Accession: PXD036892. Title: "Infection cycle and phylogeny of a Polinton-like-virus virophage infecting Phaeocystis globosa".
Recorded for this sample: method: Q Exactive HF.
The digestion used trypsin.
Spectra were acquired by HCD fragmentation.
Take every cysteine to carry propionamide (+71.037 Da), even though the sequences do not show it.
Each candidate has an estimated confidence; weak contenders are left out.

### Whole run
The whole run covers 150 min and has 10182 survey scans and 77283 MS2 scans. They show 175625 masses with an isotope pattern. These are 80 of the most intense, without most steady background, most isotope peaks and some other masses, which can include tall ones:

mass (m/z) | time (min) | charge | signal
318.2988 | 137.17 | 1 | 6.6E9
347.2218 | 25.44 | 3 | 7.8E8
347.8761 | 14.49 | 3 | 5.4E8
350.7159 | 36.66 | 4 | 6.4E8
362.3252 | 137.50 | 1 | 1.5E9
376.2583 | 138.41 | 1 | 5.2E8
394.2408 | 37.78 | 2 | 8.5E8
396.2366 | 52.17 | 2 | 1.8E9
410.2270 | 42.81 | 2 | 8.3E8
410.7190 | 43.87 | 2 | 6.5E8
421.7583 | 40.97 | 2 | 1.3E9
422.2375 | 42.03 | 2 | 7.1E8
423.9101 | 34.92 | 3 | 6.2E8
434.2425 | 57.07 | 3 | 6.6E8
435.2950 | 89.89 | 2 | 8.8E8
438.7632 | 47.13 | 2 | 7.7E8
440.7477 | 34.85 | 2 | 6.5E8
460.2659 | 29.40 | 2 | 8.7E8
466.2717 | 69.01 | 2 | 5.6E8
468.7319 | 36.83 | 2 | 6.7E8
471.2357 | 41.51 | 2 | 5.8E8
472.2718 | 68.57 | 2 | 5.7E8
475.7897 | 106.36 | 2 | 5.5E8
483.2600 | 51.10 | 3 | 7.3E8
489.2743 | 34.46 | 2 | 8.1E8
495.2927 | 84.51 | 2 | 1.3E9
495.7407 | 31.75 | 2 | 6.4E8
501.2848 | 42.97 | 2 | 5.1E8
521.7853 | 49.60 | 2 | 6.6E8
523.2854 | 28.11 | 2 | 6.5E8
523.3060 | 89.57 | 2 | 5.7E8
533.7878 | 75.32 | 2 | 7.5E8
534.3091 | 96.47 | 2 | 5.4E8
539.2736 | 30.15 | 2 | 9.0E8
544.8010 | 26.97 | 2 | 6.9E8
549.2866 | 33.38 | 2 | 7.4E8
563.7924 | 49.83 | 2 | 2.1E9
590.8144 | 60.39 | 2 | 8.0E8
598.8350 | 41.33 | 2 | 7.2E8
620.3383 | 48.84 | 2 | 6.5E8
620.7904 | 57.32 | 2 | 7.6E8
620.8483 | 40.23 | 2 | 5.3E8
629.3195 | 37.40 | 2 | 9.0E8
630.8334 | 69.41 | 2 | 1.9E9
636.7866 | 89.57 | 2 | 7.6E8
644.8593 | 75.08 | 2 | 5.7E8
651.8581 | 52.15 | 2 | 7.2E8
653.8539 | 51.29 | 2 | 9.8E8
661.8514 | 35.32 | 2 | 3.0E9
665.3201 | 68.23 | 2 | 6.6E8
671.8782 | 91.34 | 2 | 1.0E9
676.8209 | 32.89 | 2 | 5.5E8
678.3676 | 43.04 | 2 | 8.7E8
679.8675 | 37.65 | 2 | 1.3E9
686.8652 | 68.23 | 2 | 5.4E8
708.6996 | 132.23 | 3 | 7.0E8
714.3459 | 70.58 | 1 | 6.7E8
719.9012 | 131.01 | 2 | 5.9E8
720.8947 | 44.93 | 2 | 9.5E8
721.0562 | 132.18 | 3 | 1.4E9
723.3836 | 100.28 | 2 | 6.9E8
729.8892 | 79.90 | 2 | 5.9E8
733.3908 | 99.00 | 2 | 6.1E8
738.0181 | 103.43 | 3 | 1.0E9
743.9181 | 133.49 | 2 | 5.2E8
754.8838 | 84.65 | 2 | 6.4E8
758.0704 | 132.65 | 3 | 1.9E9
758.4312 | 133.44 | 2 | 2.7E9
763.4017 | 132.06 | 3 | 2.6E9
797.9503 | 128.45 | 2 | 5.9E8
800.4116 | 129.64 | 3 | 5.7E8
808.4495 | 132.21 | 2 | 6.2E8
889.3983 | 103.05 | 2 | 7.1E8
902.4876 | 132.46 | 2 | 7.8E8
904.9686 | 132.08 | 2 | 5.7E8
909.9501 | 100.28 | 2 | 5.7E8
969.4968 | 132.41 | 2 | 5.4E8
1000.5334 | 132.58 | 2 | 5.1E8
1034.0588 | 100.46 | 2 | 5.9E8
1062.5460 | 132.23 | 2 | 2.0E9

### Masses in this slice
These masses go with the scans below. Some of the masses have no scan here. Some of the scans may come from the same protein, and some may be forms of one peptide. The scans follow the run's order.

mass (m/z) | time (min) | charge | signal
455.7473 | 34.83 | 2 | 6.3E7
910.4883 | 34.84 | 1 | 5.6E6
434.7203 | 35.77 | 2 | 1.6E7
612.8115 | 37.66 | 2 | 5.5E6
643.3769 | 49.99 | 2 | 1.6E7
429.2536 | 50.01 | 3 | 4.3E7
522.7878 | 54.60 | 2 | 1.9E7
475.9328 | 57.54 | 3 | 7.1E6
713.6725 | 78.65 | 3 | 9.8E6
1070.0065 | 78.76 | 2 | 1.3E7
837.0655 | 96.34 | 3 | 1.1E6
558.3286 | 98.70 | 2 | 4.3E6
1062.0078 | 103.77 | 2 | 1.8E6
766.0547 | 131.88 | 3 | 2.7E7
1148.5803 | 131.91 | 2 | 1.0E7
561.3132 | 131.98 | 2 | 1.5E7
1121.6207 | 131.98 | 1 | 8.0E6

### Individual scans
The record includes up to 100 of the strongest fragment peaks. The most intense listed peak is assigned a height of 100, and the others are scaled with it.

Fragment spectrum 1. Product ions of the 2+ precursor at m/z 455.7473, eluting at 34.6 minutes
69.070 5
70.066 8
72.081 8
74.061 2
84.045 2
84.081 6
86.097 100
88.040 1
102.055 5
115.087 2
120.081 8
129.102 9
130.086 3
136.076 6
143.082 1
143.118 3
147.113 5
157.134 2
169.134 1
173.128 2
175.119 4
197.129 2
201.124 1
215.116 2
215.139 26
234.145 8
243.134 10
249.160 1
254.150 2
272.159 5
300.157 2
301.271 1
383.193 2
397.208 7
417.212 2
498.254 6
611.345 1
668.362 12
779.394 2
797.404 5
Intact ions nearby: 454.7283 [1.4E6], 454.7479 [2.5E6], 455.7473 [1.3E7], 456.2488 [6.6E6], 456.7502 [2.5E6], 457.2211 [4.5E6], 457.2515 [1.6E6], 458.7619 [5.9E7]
Candidate: IEGLTYSK [0.99]
Source protein: Large ribosomal subunit protein bL20c (rpl20, R9ZSF5, Phaeocystis globosa)
Fragment annotation:
- immonium L/I, 86.097
- a2, 215.139
- y6, 668.362
- b2, 243.134
- y1-H2O, 129.102
- y2, 234.145
- y3, 397.208
- immonium Y, 136.076
- immonium K-NH3, 84.081
- y4, 498.254
- immonium E, 102.055
- y7, 797.404
- y1, 147.113
- a3, 272.159
- y1-NH3, 130.086
- immonium E-H2O, 84.045
- b3, 300.157
- immonium T, 74.061
- y7-H2O, 779.394
- y5, 611.345

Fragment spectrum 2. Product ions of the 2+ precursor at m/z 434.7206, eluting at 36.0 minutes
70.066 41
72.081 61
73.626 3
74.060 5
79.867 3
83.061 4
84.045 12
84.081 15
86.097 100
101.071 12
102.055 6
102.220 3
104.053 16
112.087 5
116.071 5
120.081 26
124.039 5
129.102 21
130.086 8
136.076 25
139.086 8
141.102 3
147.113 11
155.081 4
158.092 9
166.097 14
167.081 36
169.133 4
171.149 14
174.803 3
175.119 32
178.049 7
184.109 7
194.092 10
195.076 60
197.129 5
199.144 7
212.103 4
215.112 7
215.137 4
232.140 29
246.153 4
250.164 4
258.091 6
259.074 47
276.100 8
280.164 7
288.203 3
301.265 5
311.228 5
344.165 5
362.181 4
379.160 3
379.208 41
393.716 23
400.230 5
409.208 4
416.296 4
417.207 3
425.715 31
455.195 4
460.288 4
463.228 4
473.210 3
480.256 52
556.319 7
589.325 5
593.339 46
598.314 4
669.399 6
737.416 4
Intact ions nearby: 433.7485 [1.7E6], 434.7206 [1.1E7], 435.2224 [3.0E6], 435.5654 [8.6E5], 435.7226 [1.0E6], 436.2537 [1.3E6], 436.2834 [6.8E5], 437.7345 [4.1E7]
Candidate: QM[Oxidation]ITFGR [0.90]
Source protein: mitochondrial processing peptidase (PANT1444_LOCUS12372, A0A7S0ERV0, Phaeocystis antarctica)
Fragment annotation:
- immonium L/I, 86.097
- y4, 480.256
- b2-NH3, 259.074
- y5, 593.339
- y3, 379.208
- y1, 175.119
- prec-H2O++, 425.715
- y2, 232.140
- immonium F, 120.081
- immonium M, 104.053
- a1, 101.071
- immonium Q-NH3, 84.045
- y1-NH3, 158.092
- b2, 276.100
- y2-NH3, 215.112
- b2-H2O, 258.091
- int(IT-H2O), 197.129
- immonium T, 74.060
- immonium R-NH3, 112.087
- b2-CH4SO, 212.103
- y4-NH3, 463.228
- int(IT), 215.137
- y3-NH3, 362.181
- b4-NH3, 473.210

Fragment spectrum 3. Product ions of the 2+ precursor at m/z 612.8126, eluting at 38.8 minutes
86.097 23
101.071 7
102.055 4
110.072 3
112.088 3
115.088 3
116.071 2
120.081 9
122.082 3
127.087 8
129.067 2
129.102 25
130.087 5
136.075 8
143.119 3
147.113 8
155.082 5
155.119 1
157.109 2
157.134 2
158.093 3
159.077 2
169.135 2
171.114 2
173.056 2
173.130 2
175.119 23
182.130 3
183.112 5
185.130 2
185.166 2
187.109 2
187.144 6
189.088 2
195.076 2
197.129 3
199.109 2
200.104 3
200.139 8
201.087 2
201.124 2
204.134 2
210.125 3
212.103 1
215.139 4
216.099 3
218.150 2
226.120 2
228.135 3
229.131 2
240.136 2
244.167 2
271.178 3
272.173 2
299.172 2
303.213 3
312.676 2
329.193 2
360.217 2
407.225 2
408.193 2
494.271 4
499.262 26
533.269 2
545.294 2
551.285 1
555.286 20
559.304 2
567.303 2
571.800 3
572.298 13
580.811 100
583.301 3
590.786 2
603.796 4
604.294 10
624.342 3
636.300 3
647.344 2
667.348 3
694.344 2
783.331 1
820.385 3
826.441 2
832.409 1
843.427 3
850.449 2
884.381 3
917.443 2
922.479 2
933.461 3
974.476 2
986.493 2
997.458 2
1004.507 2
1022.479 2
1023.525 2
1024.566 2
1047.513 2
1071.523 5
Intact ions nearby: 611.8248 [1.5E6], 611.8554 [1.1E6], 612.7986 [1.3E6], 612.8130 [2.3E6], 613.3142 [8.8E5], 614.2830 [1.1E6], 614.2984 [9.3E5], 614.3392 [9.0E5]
Candidate: RM[Oxidation]NLAETFAR [0.30]
Source protein: mitochondrial processing peptidase (PANT1444_LOCUS12372, A0A7S0ERV0, Phaeocystis antarctica), if the peptide is right
Fragment annotation:
- prec-CH4SO++, 580.811
- immonium L/I, 86.097
- y1, 175.119
- prec-NH3++, 604.294
- immonium F, 120.081
- prec-H2O++, 603.796
- y4, 494.271
- immonium E, 102.055
- y1-NH3, 158.093
- immonium R-NH3, 112.088
- b6-CH4SO, 667.348
- b7-NH3++, 408.193
- y1-H2O, 157.109
- y6, 694.344
- y2-NH3, 229.131
- b7, 832.409

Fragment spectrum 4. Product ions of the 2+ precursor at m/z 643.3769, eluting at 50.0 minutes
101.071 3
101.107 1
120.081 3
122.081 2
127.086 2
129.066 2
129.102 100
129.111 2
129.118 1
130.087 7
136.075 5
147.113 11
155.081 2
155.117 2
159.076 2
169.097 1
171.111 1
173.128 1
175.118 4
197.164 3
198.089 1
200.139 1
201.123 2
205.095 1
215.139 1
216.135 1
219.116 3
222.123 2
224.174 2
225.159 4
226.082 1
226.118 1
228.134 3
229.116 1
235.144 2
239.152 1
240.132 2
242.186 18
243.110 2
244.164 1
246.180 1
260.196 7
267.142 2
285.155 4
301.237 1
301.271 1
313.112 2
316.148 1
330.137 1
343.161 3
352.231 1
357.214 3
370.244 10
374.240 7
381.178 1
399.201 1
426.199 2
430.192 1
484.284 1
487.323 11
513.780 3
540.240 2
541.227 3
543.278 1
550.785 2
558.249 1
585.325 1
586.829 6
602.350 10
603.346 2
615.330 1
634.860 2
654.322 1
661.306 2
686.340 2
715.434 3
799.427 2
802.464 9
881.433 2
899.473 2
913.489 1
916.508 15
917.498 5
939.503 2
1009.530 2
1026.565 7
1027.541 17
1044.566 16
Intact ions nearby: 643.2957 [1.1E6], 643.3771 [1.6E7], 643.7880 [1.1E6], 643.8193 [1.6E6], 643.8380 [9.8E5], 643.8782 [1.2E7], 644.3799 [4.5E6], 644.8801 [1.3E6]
Candidate: LKQNSIDLNLK [0.99]
Source protein: Large ribosomal subunit protein bL20c (rpl20, R9ZSF5, Phaeocystis globosa)
Fragment annotation:
- y1-H2O, 129.102
- b2, 242.186
- y9-NH3, 1027.541
- y9, 1044.566
- y8, 916.508
- y4, 487.323
- y1, 147.113
- b3, 370.244
- y5, 602.350
- y7, 802.464
- y3, 374.240
- y2, 260.196
- b9, 1026.565
- y1-NH3, 130.087
- y10++, 586.829
- b2-NH3, 225.159
- y6, 715.434
- int(LN), 228.134
- immonium Q, 101.071
- int(DLN), 343.161
- b9++, 513.780
- y3-NH3, 357.214
- int(SI), 201.123
- b9-NH3, 1009.530
- y8-NH3, 899.473
- int(QN), 243.110
- prec-NH3++, 634.860
- b7, 799.427
- b2-H2O, 224.174
- int(ID), 229.116
- int(NSID), 430.192
- int(SI-CO), 173.128
- b3-H2O, 352.231
- int(SID), 316.148
- y5-NH3, 585.325
- int(LN-CO), 200.139
- immonium K, 101.107
- b4, 484.284

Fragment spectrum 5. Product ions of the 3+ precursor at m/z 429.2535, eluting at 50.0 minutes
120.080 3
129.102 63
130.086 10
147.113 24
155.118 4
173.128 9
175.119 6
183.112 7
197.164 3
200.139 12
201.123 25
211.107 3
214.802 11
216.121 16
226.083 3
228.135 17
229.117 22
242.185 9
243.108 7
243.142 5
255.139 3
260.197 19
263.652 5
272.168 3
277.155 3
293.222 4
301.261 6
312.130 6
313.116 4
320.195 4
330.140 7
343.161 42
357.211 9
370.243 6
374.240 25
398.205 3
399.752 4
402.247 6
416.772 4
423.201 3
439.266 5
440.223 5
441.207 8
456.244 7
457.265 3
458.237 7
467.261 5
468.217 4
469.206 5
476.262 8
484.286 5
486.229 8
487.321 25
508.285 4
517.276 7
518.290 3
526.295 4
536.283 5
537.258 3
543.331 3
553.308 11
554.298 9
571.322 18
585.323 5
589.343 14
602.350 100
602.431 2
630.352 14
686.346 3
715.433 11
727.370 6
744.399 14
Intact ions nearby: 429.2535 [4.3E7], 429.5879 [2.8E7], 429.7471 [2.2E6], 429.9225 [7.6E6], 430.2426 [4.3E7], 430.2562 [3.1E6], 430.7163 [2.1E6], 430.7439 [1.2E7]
Same neutral mass as scan 4, at another charge and at about the same time. Recurring here: scan 4's b3, b4, y1, y2, y3, y4, y5 and y6.
Candidate: LKQNSIDLNLK [0.99]
Source protein: Large ribosomal subunit protein bL20c (rpl20, R9ZSF5, Phaeocystis globosa)
Fragment annotation:
- y5, 602.350
- y1-H2O, 129.102
- int(DLN), 343.161
- y4, 487.321
- y3, 374.240
- y1, 147.113
- y2, 260.197
- b5, 571.322
- b5-H2O, 553.308
- y6, 715.433
- y1-NH3, 130.086
- b5-NH3, 554.298
- y3-NH3, 357.211
- b2, 242.185
- int(KQNS), 458.237
- int(QNS), 330.140
- int(IDLN), 456.244
- int(QNS-H2O), 312.130
- b3, 370.243
- b4, 484.286
- y5-NH3, 585.323
- b4-NH3, 467.261
- b5-H2O++, 277.155

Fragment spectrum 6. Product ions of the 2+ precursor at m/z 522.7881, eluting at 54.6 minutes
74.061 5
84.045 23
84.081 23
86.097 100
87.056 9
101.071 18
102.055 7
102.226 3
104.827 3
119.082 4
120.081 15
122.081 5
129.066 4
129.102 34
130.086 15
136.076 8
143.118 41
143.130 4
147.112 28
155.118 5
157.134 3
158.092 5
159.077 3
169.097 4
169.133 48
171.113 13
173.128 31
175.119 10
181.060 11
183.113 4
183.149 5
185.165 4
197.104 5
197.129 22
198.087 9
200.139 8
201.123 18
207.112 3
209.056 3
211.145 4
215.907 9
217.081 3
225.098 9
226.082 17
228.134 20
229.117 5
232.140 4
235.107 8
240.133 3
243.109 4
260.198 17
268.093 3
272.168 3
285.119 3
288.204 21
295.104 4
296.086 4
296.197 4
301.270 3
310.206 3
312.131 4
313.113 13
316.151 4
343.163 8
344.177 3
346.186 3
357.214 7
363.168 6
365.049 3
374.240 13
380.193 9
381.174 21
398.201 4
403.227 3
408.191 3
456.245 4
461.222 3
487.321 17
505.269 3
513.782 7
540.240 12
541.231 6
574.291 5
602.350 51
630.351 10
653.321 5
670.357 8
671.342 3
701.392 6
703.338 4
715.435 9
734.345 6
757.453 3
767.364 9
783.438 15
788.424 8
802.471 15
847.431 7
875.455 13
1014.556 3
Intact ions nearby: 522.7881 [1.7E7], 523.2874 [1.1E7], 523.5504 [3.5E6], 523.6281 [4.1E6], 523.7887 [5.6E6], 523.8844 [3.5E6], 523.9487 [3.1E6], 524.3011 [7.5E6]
Against scan 5, the neutral mass is about 241.18 Da lighter. The peaks in common include scan 5's y1, y2, y3, y4, y5 and y6. Moved by the same mass: that scan's b4 to 243.109 (b2 here).
Candidate: QNSIDLNLK [0.99]
Source protein: Large ribosomal subunit protein bL20c (rpl20, R9ZSF5, Phaeocystis globosa)
Fragment annotation:
- immonium L/I, 86.097
- y5, 602.350
- y1-H2O, 129.102
- y1, 147.112
- immonium Q-NH3, 84.045
- immonium K-NH3, 84.081
- a1, 101.071
- b2-NH3, 226.082
- y2, 260.198
- y4, 487.321
- y7, 802.471
- y1-NH3, 130.086
- y3, 374.240
- b3-NH3, 313.113
- b5-H2O, 540.240
- b2-H2O, 225.098
- b7-H2O, 767.364
- y6, 715.435
- immonium N, 87.056
- int(DLN), 343.163
- y3-NH3, 357.214
- prec-H2O++, 513.782
- b5-NH3, 541.231
- b6-H2O, 653.321
- b2, 243.109
- b3-H2O, 312.131
- int(IDLN), 456.245
- int(SID), 316.151
- b6, 671.342

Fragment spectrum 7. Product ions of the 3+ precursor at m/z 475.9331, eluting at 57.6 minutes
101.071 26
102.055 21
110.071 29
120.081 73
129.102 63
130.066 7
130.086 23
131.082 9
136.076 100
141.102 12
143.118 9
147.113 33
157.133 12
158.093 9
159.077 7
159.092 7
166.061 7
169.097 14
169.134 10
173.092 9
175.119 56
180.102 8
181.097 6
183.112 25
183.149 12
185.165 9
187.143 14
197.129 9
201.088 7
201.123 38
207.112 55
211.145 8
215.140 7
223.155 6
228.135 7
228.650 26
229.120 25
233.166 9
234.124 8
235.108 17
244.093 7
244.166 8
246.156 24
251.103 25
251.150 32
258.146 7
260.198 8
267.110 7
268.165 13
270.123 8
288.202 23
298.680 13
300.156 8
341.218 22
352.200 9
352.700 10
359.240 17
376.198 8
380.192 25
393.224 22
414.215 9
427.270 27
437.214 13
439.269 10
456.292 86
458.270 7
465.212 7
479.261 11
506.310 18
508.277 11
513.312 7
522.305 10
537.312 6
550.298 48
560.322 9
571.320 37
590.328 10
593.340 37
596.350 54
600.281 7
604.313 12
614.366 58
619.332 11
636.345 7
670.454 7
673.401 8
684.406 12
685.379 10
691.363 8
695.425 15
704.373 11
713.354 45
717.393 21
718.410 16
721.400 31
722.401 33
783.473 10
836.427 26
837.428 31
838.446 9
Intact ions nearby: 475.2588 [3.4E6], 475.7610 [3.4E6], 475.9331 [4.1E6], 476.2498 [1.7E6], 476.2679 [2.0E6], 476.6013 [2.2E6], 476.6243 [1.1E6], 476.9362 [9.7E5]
Candidate: LHEVAYVGTPLAR [0.99]
Source protein: mitochondrial processing peptidase (PANT1444_LOCUS12372, A0A7S0ERV0, Phaeocystis antarctica)
Fragment annotation:
- immonium Y, 136.076
- y4, 456.292
- y6, 614.366
- y1, 175.119
- y6-H2O, 596.350
- b5, 550.298
- b6, 713.354
- b2, 251.150
- immonium H, 110.071
- y4++, 228.650
- b3, 380.192
- y2, 246.156
- immonium E, 102.055
- y3, 359.240
- y7-H2O, 695.425
- y6-H2O++, 298.680
- int(HEVA), 437.214
- b4, 479.261
- y4-NH3, 439.269
- a5, 522.305
- y1-NH3, 158.093
- a3, 352.200
- int(EVA), 300.156
- int(VGT), 258.146
- a2, 223.155

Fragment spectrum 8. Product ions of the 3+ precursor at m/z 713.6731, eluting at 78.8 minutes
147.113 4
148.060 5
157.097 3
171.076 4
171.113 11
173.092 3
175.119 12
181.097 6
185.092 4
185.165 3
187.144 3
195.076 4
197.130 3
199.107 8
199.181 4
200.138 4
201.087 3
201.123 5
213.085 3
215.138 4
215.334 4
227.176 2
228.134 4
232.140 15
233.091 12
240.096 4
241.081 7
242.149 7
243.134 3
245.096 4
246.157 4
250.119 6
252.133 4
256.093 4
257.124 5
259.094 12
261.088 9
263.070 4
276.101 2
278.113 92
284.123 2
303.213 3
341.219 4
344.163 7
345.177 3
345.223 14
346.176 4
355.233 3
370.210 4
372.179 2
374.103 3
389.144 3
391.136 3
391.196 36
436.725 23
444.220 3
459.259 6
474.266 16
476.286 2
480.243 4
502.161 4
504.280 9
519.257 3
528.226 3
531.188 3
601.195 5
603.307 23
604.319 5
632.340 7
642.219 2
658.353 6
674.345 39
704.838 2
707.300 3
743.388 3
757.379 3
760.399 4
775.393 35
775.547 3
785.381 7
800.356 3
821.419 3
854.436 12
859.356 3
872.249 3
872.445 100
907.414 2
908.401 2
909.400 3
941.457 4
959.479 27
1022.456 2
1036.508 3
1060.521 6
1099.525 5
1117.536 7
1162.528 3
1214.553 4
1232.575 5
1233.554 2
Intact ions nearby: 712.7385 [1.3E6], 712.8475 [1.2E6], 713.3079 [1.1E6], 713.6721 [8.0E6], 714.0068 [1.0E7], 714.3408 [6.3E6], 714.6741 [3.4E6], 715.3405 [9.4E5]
Candidate: YNILQQM[Oxidation]DGTSPTAEEIGR [0.99]
Source protein: mitochondrial processing peptidase (PANT1444_LOCUS12372, A0A7S0ERV0, Phaeocystis antarctica)
Fragment annotation:
- y8, 872.445
- b2, 278.113
- y6, 674.345
- b3, 391.196
- y7, 775.393
- y9, 959.479
- y8++, 436.725
- y5, 603.307
- y4, 474.266
- y2, 232.140
- y3, 345.223
- int(EE), 259.094
- y8-H2O, 854.436
- y1, 175.119
- int(IG), 171.113
- b4, 504.280
- b2-NH3, 261.088
- int(PT), 199.107
- int(LQ), 242.149
- b5, 632.340
- y11, 1117.536
- int(EE-H2O), 241.081
- y10, 1060.521
- int(PT-H2O), 181.097
- a2, 250.119
- y11-H2O, 1099.525
- y12, 1232.575
- int(QQ), 257.124
- y12-H2O, 1214.553
- b6, 760.399
- int(M[Oxidation]D), 263.070
- int(SP), 185.092
- int(NI), 228.134
- int(IL-CO), 199.181
- int(EI-CO), 215.138
- int(NI-CO), 200.138
- int(LQQ), 370.210
- int(NIL), 341.219
- y9++, 480.243
- y9-H2O, 941.457
- y7-H2O, 757.379
- int(TA), 173.092
- int(AE), 201.087
- int(SP-CO), 157.097
- int(PTAEE), 528.226
- int(EI), 243.134
- b10-H2O, 1162.528
- int(ILQ), 355.233
- b8, 1022.456
- int(QM[Oxidation]), 276.101
- int(EEI), 372.179
- int(IL), 227.176
- a4, 476.286

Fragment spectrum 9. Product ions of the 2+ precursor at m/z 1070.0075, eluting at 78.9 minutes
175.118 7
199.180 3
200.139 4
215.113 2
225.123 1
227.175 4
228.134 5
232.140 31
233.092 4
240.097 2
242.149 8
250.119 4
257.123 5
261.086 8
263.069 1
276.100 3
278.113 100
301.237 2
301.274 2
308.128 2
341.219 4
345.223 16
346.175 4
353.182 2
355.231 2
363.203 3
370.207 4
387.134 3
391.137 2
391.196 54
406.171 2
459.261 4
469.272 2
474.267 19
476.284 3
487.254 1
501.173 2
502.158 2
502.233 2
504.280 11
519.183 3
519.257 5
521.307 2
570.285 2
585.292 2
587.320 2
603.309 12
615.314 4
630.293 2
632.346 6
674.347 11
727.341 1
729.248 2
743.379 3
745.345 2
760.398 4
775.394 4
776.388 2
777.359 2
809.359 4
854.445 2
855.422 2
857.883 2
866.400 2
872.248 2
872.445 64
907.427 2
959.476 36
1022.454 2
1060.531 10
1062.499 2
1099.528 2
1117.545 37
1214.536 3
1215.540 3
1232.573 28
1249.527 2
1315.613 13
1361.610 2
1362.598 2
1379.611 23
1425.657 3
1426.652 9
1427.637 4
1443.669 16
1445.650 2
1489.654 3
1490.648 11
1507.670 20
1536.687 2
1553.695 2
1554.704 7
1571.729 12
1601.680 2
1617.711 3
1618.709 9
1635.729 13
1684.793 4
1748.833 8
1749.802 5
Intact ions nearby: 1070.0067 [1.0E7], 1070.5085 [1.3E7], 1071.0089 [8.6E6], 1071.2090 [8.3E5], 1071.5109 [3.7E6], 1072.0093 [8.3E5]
Same neutral mass as scan 8, in a different charge state and at about the same time. Shared peaks include that scan's y5, y6, y7, y8, y9, y10, y11 and y12.
Candidate: YNILQQM[Oxidation]DGTSPTAEEIGR [0.99]
Source protein: mitochondrial processing peptidase (PANT1444_LOCUS12372, A0A7S0ERV0, Phaeocystis antarctica)
Fragment annotation:
- b2, 278.113
- y8, 872.445
- b3, 391.196
- y11, 1117.545
- y9, 959.476
- y2, 232.140
- y12, 1232.573
- y13, 1379.611
- y14, 1507.670
- y4, 474.267
- y3, 345.223
- y14-CH4SO, 1443.669
- y15, 1635.729
- y13-CH4SO, 1315.613
- y5, 603.309
- y15-CH4SO, 1571.729
- b4, 504.280
- y6, 674.347
- y14-NH3, 1490.648
- y10, 1060.531
- y15-NH3, 1618.709
- int(LQ), 242.149
- b2-NH3, 261.086
- y1, 175.118
- b5, 632.346
- int(QQ), 257.123
- int(NI), 228.134
- int(NIL), 341.219
- y7, 775.394
- a2, 250.119
- y15-H2O++, 809.359
- b6, 760.398
- int(LQQ), 370.207
- b5-NH3, 615.314
- int(NI-CO), 200.139
- int(IL), 227.175
- int(IL-CO), 199.180
- y14-H2O, 1489.654
- b6-NH3, 743.379
- y12-NH3, 1215.540
- a4, 476.284
- a3, 363.203
- int(QQM[Oxidation]D), 519.183
- y15-H2O, 1617.711
- int(QM[Oxidation]), 276.100
- b14, 1536.687
- int(ILQ), 355.231
- y11-H2O, 1099.528
- y8-NH3, 855.422
- y2-NH3, 215.113
- y13-H2O, 1361.610
- b8, 1022.454
- int(NILQ), 469.272
- y5-H2O, 585.292
- b7, 907.427
- y16-NH3++, 866.400
- b4-NH3, 487.254
- int(M[Oxidation]D), 263.069

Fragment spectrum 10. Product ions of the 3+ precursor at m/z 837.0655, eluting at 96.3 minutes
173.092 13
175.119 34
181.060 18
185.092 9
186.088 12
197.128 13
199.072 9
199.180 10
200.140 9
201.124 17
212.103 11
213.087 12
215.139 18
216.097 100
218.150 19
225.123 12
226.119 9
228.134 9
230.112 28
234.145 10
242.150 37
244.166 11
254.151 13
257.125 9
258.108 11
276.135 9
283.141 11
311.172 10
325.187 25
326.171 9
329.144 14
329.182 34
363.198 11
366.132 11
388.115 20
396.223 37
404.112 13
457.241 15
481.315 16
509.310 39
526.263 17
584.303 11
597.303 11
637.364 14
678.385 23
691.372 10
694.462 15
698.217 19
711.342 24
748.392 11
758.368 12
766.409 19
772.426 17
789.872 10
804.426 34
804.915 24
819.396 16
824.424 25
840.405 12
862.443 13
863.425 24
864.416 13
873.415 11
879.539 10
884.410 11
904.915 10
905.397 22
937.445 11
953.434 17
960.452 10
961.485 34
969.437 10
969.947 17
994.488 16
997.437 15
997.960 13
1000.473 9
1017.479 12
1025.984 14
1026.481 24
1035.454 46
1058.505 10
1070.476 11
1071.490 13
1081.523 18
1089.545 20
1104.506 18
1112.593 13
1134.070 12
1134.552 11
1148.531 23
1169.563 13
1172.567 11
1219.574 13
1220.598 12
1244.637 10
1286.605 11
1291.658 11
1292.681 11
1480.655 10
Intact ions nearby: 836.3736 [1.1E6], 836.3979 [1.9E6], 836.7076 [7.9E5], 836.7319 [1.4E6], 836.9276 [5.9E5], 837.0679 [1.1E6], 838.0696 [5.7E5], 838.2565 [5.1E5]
Candidate: SQLQLETEVENM[Oxidation]GAHLNAYTSR at M+2 [0.98]
Source protein: mitochondrial processing peptidase (PANT1444_LOCUS12372, A0A7S0ERV0, Phaeocystis antarctica)
Fragment annotation:
- b2, 216.097
- b3, 329.182
- y8, 961.485
- y1, 175.119
- y7, 824.424
- y6, 711.342
- y18++ isotope, 1026.481
- y10, 1089.545
- y17++ isotope, 969.947
- y4, 526.263
- b4, 457.241
- y18++, 1025.984
- y5, 597.303
- y3, 363.198
- y16++, 904.915
- y14++, 789.872
- b3-H2O, 311.172
- y17++, 969.437
- b2-NH3, 199.072

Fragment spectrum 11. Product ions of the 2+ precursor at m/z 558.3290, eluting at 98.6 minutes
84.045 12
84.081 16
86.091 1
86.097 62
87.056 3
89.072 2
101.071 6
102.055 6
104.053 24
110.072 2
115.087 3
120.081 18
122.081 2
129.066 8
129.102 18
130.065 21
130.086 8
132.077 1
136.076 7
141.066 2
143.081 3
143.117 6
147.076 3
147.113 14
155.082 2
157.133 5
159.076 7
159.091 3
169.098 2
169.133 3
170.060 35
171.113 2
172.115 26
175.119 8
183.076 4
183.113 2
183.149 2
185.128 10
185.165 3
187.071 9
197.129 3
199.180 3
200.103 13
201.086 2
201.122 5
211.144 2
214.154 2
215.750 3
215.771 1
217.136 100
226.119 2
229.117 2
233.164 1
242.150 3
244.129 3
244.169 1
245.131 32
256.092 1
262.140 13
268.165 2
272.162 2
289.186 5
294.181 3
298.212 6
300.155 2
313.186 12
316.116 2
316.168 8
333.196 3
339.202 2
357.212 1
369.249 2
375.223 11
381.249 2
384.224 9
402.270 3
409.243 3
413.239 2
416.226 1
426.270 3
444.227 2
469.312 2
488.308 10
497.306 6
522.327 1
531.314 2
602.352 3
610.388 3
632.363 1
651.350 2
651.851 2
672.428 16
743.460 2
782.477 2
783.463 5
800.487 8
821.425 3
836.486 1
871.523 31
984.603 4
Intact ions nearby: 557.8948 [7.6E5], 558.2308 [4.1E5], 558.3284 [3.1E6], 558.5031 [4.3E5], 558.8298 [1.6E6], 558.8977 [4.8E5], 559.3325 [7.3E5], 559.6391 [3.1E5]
Candidate: MLAQIALLDK [0.99]
Source protein: Large ribosomal subunit protein bL20c (rpl20, R9ZSF5, Phaeocystis globosa)
Fragment annotation:
- a2, 217.136
- immonium L/I, 86.097
- b2, 245.131
- y8, 871.523
- immonium M, 104.053
- y1-H2O, 129.102
- immonium K-NH3, 84.081
- y6, 672.428
- y1, 147.113
- int(AQ), 200.103
- y2, 262.140
- int(LAQ), 313.186
- immonium Q-NH3, 84.045
- y3, 375.223
- y4, 488.308
- int(LA), 185.128
- int(AQIA), 384.224
- y7, 800.487
- y1-NH3, 130.086
- b3, 316.168
- int(IAL), 298.212
- immonium Q, 101.071
- y7-NH3, 783.463
- int(LA-CO), 157.133
- int(LD-CO), 201.122
- y9, 984.603
- int(LAQI), 426.270
- int(QI), 242.150
- y2-H2O, 244.129
- int(LD), 229.117
- b4, 444.227
- int(ALLD), 413.239
- int(QI-CO), 214.154
- y7-H2O, 782.477
- y3-H2O, 357.212

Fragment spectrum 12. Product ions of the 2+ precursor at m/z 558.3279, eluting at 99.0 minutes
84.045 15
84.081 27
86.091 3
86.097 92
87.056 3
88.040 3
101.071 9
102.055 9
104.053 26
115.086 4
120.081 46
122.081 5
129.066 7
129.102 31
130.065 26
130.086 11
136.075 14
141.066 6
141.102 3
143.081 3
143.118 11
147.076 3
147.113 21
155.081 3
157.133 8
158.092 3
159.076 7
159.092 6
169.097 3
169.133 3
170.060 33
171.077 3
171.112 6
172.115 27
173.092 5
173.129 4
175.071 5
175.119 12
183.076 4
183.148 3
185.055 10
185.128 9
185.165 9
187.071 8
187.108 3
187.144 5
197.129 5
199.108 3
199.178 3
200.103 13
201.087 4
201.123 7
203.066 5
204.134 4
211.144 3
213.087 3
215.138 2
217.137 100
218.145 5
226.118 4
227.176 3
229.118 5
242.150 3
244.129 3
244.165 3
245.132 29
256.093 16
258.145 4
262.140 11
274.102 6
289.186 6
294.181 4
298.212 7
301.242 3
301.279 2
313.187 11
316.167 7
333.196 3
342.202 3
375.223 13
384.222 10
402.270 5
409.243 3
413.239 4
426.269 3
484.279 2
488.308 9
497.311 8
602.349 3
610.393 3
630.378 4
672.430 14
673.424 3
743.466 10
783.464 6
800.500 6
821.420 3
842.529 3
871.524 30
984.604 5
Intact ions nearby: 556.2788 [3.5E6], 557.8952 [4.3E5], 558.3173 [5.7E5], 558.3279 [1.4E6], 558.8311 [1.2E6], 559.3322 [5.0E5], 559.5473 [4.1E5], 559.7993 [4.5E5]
The same precursor as scan 11 and at about the same time. Recurring here: scan 11's y1, y2, y3, y4, y6, y7, y8 and y9.
Candidate: MLAQIALLDK [0.99]
Source protein: Large ribosomal subunit protein bL20c (rpl20, R9ZSF5, Phaeocystis globosa)
Fragment annotation:
- a2, 217.137
- immonium L/I, 86.097
- y1-H2O, 129.102
- y8, 871.524
- b2, 245.132
- immonium K-NH3, 84.081
- immonium M, 104.053
- y1, 147.113
- immonium Q-NH3, 84.045
- y6, 672.430
- y3, 375.223
- y1-NH3, 130.086
- y2, 262.140
- int(LAQ), 313.187
- int(AQIA), 384.222
- y4, 488.308
- immonium Q, 101.071
- int(IAL), 298.212
- b3, 316.167
- y7, 800.500
- y7-NH3, 783.464
- y9, 984.604
- int(ALLD), 413.239
- int(LLD), 342.202
- y2-H2O, 244.129
- int(LAQI), 426.269
- immonium D, 88.040

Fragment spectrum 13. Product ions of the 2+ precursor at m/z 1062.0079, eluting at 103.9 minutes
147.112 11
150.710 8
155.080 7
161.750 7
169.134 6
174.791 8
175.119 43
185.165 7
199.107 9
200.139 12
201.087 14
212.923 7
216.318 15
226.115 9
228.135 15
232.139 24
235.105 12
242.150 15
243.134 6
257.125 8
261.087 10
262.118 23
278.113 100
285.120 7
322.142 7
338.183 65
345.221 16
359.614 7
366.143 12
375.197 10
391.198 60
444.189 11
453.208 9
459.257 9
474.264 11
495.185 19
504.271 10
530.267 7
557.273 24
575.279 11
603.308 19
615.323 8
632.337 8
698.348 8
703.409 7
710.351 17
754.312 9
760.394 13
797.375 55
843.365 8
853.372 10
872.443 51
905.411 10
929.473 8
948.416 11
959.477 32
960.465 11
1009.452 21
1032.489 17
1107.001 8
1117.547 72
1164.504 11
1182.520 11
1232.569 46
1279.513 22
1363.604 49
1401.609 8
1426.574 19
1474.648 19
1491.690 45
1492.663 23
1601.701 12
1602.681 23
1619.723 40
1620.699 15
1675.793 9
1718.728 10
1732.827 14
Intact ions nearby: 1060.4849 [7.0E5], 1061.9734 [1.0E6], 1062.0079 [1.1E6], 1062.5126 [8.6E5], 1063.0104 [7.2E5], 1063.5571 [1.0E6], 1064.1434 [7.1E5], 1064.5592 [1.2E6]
Compared with scan 8, this peptide measures about 16.00 Da lighter. Shared peaks include scan 8's y2, y3, y4, y5, y8, y9, y11 and y12.
Candidate: YNILQQMDGTSPTAEEIGR [0.99]
Source protein: mitochondrial processing peptidase (PANT1444_LOCUS12372, A0A7S0ERV0, Phaeocystis antarctica)
Fragment annotation:
- b2, 278.113
- y11, 1117.547
- b3, 391.198
- y8, 872.443
- y13, 1363.604
- y12, 1232.569
- y14, 1491.690
- y1, 175.119
- y15, 1619.723
- y9, 959.477
- y2, 232.139
- y15-NH3, 1602.681
- y14-NH3, 1474.648
- y5, 603.308
- y3, 345.221
- int(LQ), 242.150
- int(NI), 228.135
- y16, 1732.827
- int(AE), 201.087
- b6, 760.394
- y15-H2O, 1601.701
- int(NI-CO), 200.139
- y4, 474.264
- b2-NH3, 261.087
- int(PT), 199.107
- b5, 632.337
- int(QQ), 257.125
- int(EI), 243.134

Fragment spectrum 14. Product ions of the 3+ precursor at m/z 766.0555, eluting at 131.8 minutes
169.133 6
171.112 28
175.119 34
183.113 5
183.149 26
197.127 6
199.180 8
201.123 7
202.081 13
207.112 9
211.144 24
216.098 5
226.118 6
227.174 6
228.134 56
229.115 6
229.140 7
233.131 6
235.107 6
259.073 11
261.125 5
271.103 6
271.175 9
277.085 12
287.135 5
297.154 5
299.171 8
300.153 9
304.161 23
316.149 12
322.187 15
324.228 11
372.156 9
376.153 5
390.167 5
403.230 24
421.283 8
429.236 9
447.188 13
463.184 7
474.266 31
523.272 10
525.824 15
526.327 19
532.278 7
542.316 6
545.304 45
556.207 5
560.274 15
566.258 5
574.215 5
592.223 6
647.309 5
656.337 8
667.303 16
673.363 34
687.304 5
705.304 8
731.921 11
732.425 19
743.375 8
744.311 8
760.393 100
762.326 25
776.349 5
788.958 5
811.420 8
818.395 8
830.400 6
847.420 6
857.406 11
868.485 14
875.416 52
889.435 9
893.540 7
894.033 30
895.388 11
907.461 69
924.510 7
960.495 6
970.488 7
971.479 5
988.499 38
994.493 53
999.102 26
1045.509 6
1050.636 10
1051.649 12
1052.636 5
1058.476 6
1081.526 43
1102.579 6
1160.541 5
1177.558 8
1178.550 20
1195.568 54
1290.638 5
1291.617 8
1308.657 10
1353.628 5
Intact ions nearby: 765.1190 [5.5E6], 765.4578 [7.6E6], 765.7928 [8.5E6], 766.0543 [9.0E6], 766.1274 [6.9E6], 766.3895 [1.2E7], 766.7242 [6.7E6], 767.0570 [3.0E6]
Candidate: AVEM[Oxidation]LSDILLNSSFSQAAVER [0.99]
Source protein: mitochondrial processing peptidase (PANT1444_LOCUS12372, A0A7S0ERV0, Phaeocystis antarctica)
Fragment annotation:
- y7, 760.393
- y8, 907.461
- int(LN), 228.134
- y11, 1195.568
- y9, 994.493
- b8, 875.416
- y5, 545.304
- y10, 1081.526
- b9, 988.499
- y6, 673.363
- y1, 175.119
- y4, 474.266
- b2, 171.112
- b7, 762.326
- y3, 403.230
- y2, 304.161
- y11-NH3, 1178.550
- b5, 560.274
- b4, 447.188
- int(NS), 202.081
- int(EM[Oxidation]), 277.085
- int(LSD), 316.149
- int(EM[Oxidation]-H2O), 259.073
- b8-H2O, 857.406
- y12, 1308.657
- b3, 300.153
- int(SF-CO), 207.112
- int(LSDI), 429.236
- int(EM[Oxidation]L-H2O), 372.156
- y6-NH3, 656.337
- y11-H2O, 1177.558
- y12-NH3, 1291.617
- b8-CH4SO, 811.420
- int(IL-CO), 199.180
- b9-H2O, 970.488
- int(LS), 201.123
- a5, 532.278
- int(M[Oxidation]LSD), 463.184
- int(LN) isotope, 229.140
- int(SF), 235.107
- int(M[Oxidation]L-CO), 233.131
- int(IL), 227.174
- a8, 847.420
- y2-NH3, 287.135
- int(M[Oxidation]L), 261.125
- int(LS-H2O), 183.113
- int(SQ), 216.098
- b6, 647.309
- y12-H2O, 1290.638
- int(EM[Oxidation]L), 390.167
- int(VEM[Oxidation]), 376.153

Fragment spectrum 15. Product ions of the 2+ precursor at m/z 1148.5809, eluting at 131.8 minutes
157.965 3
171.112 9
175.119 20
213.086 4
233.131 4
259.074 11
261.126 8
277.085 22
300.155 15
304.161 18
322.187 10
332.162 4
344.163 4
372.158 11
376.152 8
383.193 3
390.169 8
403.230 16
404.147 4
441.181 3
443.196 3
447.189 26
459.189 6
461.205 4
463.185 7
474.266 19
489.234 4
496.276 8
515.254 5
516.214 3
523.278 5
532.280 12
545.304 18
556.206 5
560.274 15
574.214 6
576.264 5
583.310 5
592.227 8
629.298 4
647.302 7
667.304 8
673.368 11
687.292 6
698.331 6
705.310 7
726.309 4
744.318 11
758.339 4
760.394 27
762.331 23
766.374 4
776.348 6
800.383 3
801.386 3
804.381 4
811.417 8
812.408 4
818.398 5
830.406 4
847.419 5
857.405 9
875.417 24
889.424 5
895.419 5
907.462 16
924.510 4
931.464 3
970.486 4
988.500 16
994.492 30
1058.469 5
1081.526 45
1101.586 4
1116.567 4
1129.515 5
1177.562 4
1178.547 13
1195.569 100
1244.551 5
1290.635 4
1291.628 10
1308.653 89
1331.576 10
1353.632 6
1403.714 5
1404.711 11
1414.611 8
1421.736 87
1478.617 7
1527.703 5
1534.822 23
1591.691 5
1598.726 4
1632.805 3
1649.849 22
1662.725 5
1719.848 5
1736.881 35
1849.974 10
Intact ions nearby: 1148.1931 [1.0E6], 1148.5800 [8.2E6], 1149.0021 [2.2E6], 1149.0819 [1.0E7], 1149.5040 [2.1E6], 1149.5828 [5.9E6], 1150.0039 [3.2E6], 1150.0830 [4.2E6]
The same neutral mass as scan 14, in a different charge state and at about the same time. Shared peaks include scan 14's y5, y6, y7, y8, y9, y10, y11 and y12.
Candidate: AVEM[Oxidation]LSDILLNSSFSQAAVER [0.99]
Source protein: mitochondrial processing peptidase (PANT1444_LOCUS12372, A0A7S0ERV0, Phaeocystis antarctica)
Fragment annotation:
- y11, 1195.569
- y12, 1308.653
- y13, 1421.736
- y10, 1081.526
- y16, 1736.881
- y9, 994.492
- y7, 760.394
- b4, 447.189
- b8, 875.417
- y14, 1534.822
- b7, 762.331
- int(EM[Oxidation]), 277.085
- y15, 1649.849
- y1, 175.119
- y4, 474.266
- y5, 545.304
- y2, 304.161
- y3, 403.230
- b9, 988.500
- y8, 907.462
- b3, 300.155
- b5, 560.274
- y11-NH3, 1178.547
- a5, 532.280
- y13-NH3, 1404.711
- y6, 673.368
- int(EM[Oxidation]L-H2O), 372.158
- b7-H2O, 744.318
- int(EM[Oxidation]-H2O), 259.074
- y12-NH3, 1291.628
- y17, 1849.974
- b2, 171.112
- b8-H2O, 857.405
- int(VEM[Oxidation]), 376.152
- int(M[Oxidation]L), 261.126
- b5-CH4SO, 496.276
- int(EM[Oxidation]L), 390.169
- b8-CH4SO, 811.417
- b6, 647.302
- int(M[Oxidation]LSD), 463.185
- b7-CH4SO, 698.331
- b6-CH4SO, 583.310
- y13-H2O, 1403.714
- a8, 847.419
- y16-NH3, 1719.848
- b9-H2O, 970.486
- b10, 1101.586
- y11-H2O, 1177.562
- int(M[Oxidation]L-CO), 233.131
- b6-H2O, 629.298
- y12-H2O, 1290.635
- int(VEM[Oxidation]L), 489.234
- b4-CH4SO, 383.193

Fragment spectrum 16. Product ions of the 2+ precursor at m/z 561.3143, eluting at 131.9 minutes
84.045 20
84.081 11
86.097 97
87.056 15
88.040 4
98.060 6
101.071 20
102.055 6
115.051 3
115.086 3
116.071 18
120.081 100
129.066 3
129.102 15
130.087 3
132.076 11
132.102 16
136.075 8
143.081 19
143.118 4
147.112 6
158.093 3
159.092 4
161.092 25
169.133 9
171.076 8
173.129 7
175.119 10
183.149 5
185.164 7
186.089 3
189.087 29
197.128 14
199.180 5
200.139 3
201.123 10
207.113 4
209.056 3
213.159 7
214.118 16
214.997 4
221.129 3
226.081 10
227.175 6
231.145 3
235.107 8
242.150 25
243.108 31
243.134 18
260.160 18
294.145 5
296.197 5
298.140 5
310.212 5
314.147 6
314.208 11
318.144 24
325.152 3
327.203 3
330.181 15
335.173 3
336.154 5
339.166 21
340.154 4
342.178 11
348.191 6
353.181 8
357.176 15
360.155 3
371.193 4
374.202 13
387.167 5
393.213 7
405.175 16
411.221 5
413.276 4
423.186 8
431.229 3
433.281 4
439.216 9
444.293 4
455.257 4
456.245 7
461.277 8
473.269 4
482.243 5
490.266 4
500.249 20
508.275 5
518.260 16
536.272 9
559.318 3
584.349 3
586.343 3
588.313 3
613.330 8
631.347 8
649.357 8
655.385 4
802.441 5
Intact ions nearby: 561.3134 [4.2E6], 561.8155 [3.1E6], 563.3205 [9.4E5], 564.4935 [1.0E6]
Candidate: STFSLIVNQL [0.99]
Source protein: Large ribosomal subunit protein bL20c (rpl20, R9ZSF5, Phaeocystis globosa)
Fragment annotation:
- immonium F, 120.081
- immonium L/I, 86.097
- int(NQ), 243.108
- b2, 189.087
- y2-H2O, 242.150
- a2, 161.092
- b3-H2O, 318.144
- immonium Q-NH3, 84.045
- immonium Q, 101.071
- y2-NH3, 243.134
- y2, 260.160
- b5-H2O, 518.260
- int(VN), 214.118
- y1, 132.102
- b4-H2O, 405.175
- int(FSL-H2O), 330.181
- y3-NH3, 357.176
- immonium N, 87.056
- y3, 374.202
- int(VNQ), 342.178
- int(SLI), 314.208
- int(SL), 201.123
- b5, 536.272
- b4, 423.186
- b2-H2O, 171.076
- int(FS), 235.107
- b6, 649.357
- int(FSLI), 461.277
- b6-H2O, 631.347
- y4-NH3, 456.245
- int(IV-CO), 185.164
- int(SL-CO), 173.129
- int(IV), 213.159
- int(FSL), 348.191
- int(LI), 227.175
- int(LI-CO), 199.180
- b3, 336.154
- a5, 508.275
- int(SLI-H2O), 296.197
- int(FS-CO), 207.113
- y4, 473.269
- y4-H2O, 455.257
- int(SLIV), 413.276
- int(IVN), 327.203

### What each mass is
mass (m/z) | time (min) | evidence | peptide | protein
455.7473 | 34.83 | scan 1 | IEGLTYSK | rpl20
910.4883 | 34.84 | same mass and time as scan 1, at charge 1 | IEGLTYSK | rpl20
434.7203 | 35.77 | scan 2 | QM[Oxidation]ITFGR | mitochondrial processing peptidase (A0A7S0ERV0)
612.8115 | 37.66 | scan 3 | RM[Oxidation]NLAETFAR (only a guess) | mitochondrial processing peptidase (A0A7S0ERV0), if the peptide is right
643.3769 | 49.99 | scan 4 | LKQNSIDLNLK | rpl20
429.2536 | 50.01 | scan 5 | LKQNSIDLNLK | rpl20
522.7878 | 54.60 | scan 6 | QNSIDLNLK | rpl20
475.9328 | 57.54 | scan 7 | LHEVAYVGTPLAR | mitochondrial processing peptidase (A0A7S0ERV0)
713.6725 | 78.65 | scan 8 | YNILQQM[Oxidation]DGTSPTAEEIGR | mitochondrial processing peptidase (A0A7S0ERV0)
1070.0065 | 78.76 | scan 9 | YNILQQM[Oxidation]DGTSPTAEEIGR | mitochondrial processing peptidase (A0A7S0ERV0)
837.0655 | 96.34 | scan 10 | SQLQLETEVENM[Oxidation]GAHLNAYTSR at M+2 | mitochondrial processing peptidase (A0A7S0ERV0)
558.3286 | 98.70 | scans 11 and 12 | MLAQIALLDK | rpl20
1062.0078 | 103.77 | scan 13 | YNILQQMDGTSPTAEEIGR | mitochondrial processing peptidase (A0A7S0ERV0)
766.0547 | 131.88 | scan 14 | AVEM[Oxidation]LSDILLNSSFSQAAVER | mitochondrial processing peptidase (A0A7S0ERV0)
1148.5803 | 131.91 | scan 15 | AVEM[Oxidation]LSDILLNSSFSQAAVER | mitochondrial processing peptidase (A0A7S0ERV0)
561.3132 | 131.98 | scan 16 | STFSLIVNQL | rpl20
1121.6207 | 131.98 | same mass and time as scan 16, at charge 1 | STFSLIVNQL | rpl20

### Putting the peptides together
- Scans 1, 4, 5, 6, 11, 12 and 16: 5 peptides of Large ribosomal subunit protein bL20c (rpl20, R9ZSF5, Phaeocystis globosa). These scans cover residues 71-78 and 83-113 of its 113 residues.
- Scans 2, 7, 8, 9, 10, 13, 14 and 15: 5 peptides of mitochondrial processing peptidase (PANT1444_LOCUS12372, A0A7S0ERV0, Phaeocystis antarctica). These scans cover residues 83-104, 121-141, 165-177 and 378-403 of its 462 residues. Scan 3 may belong here too.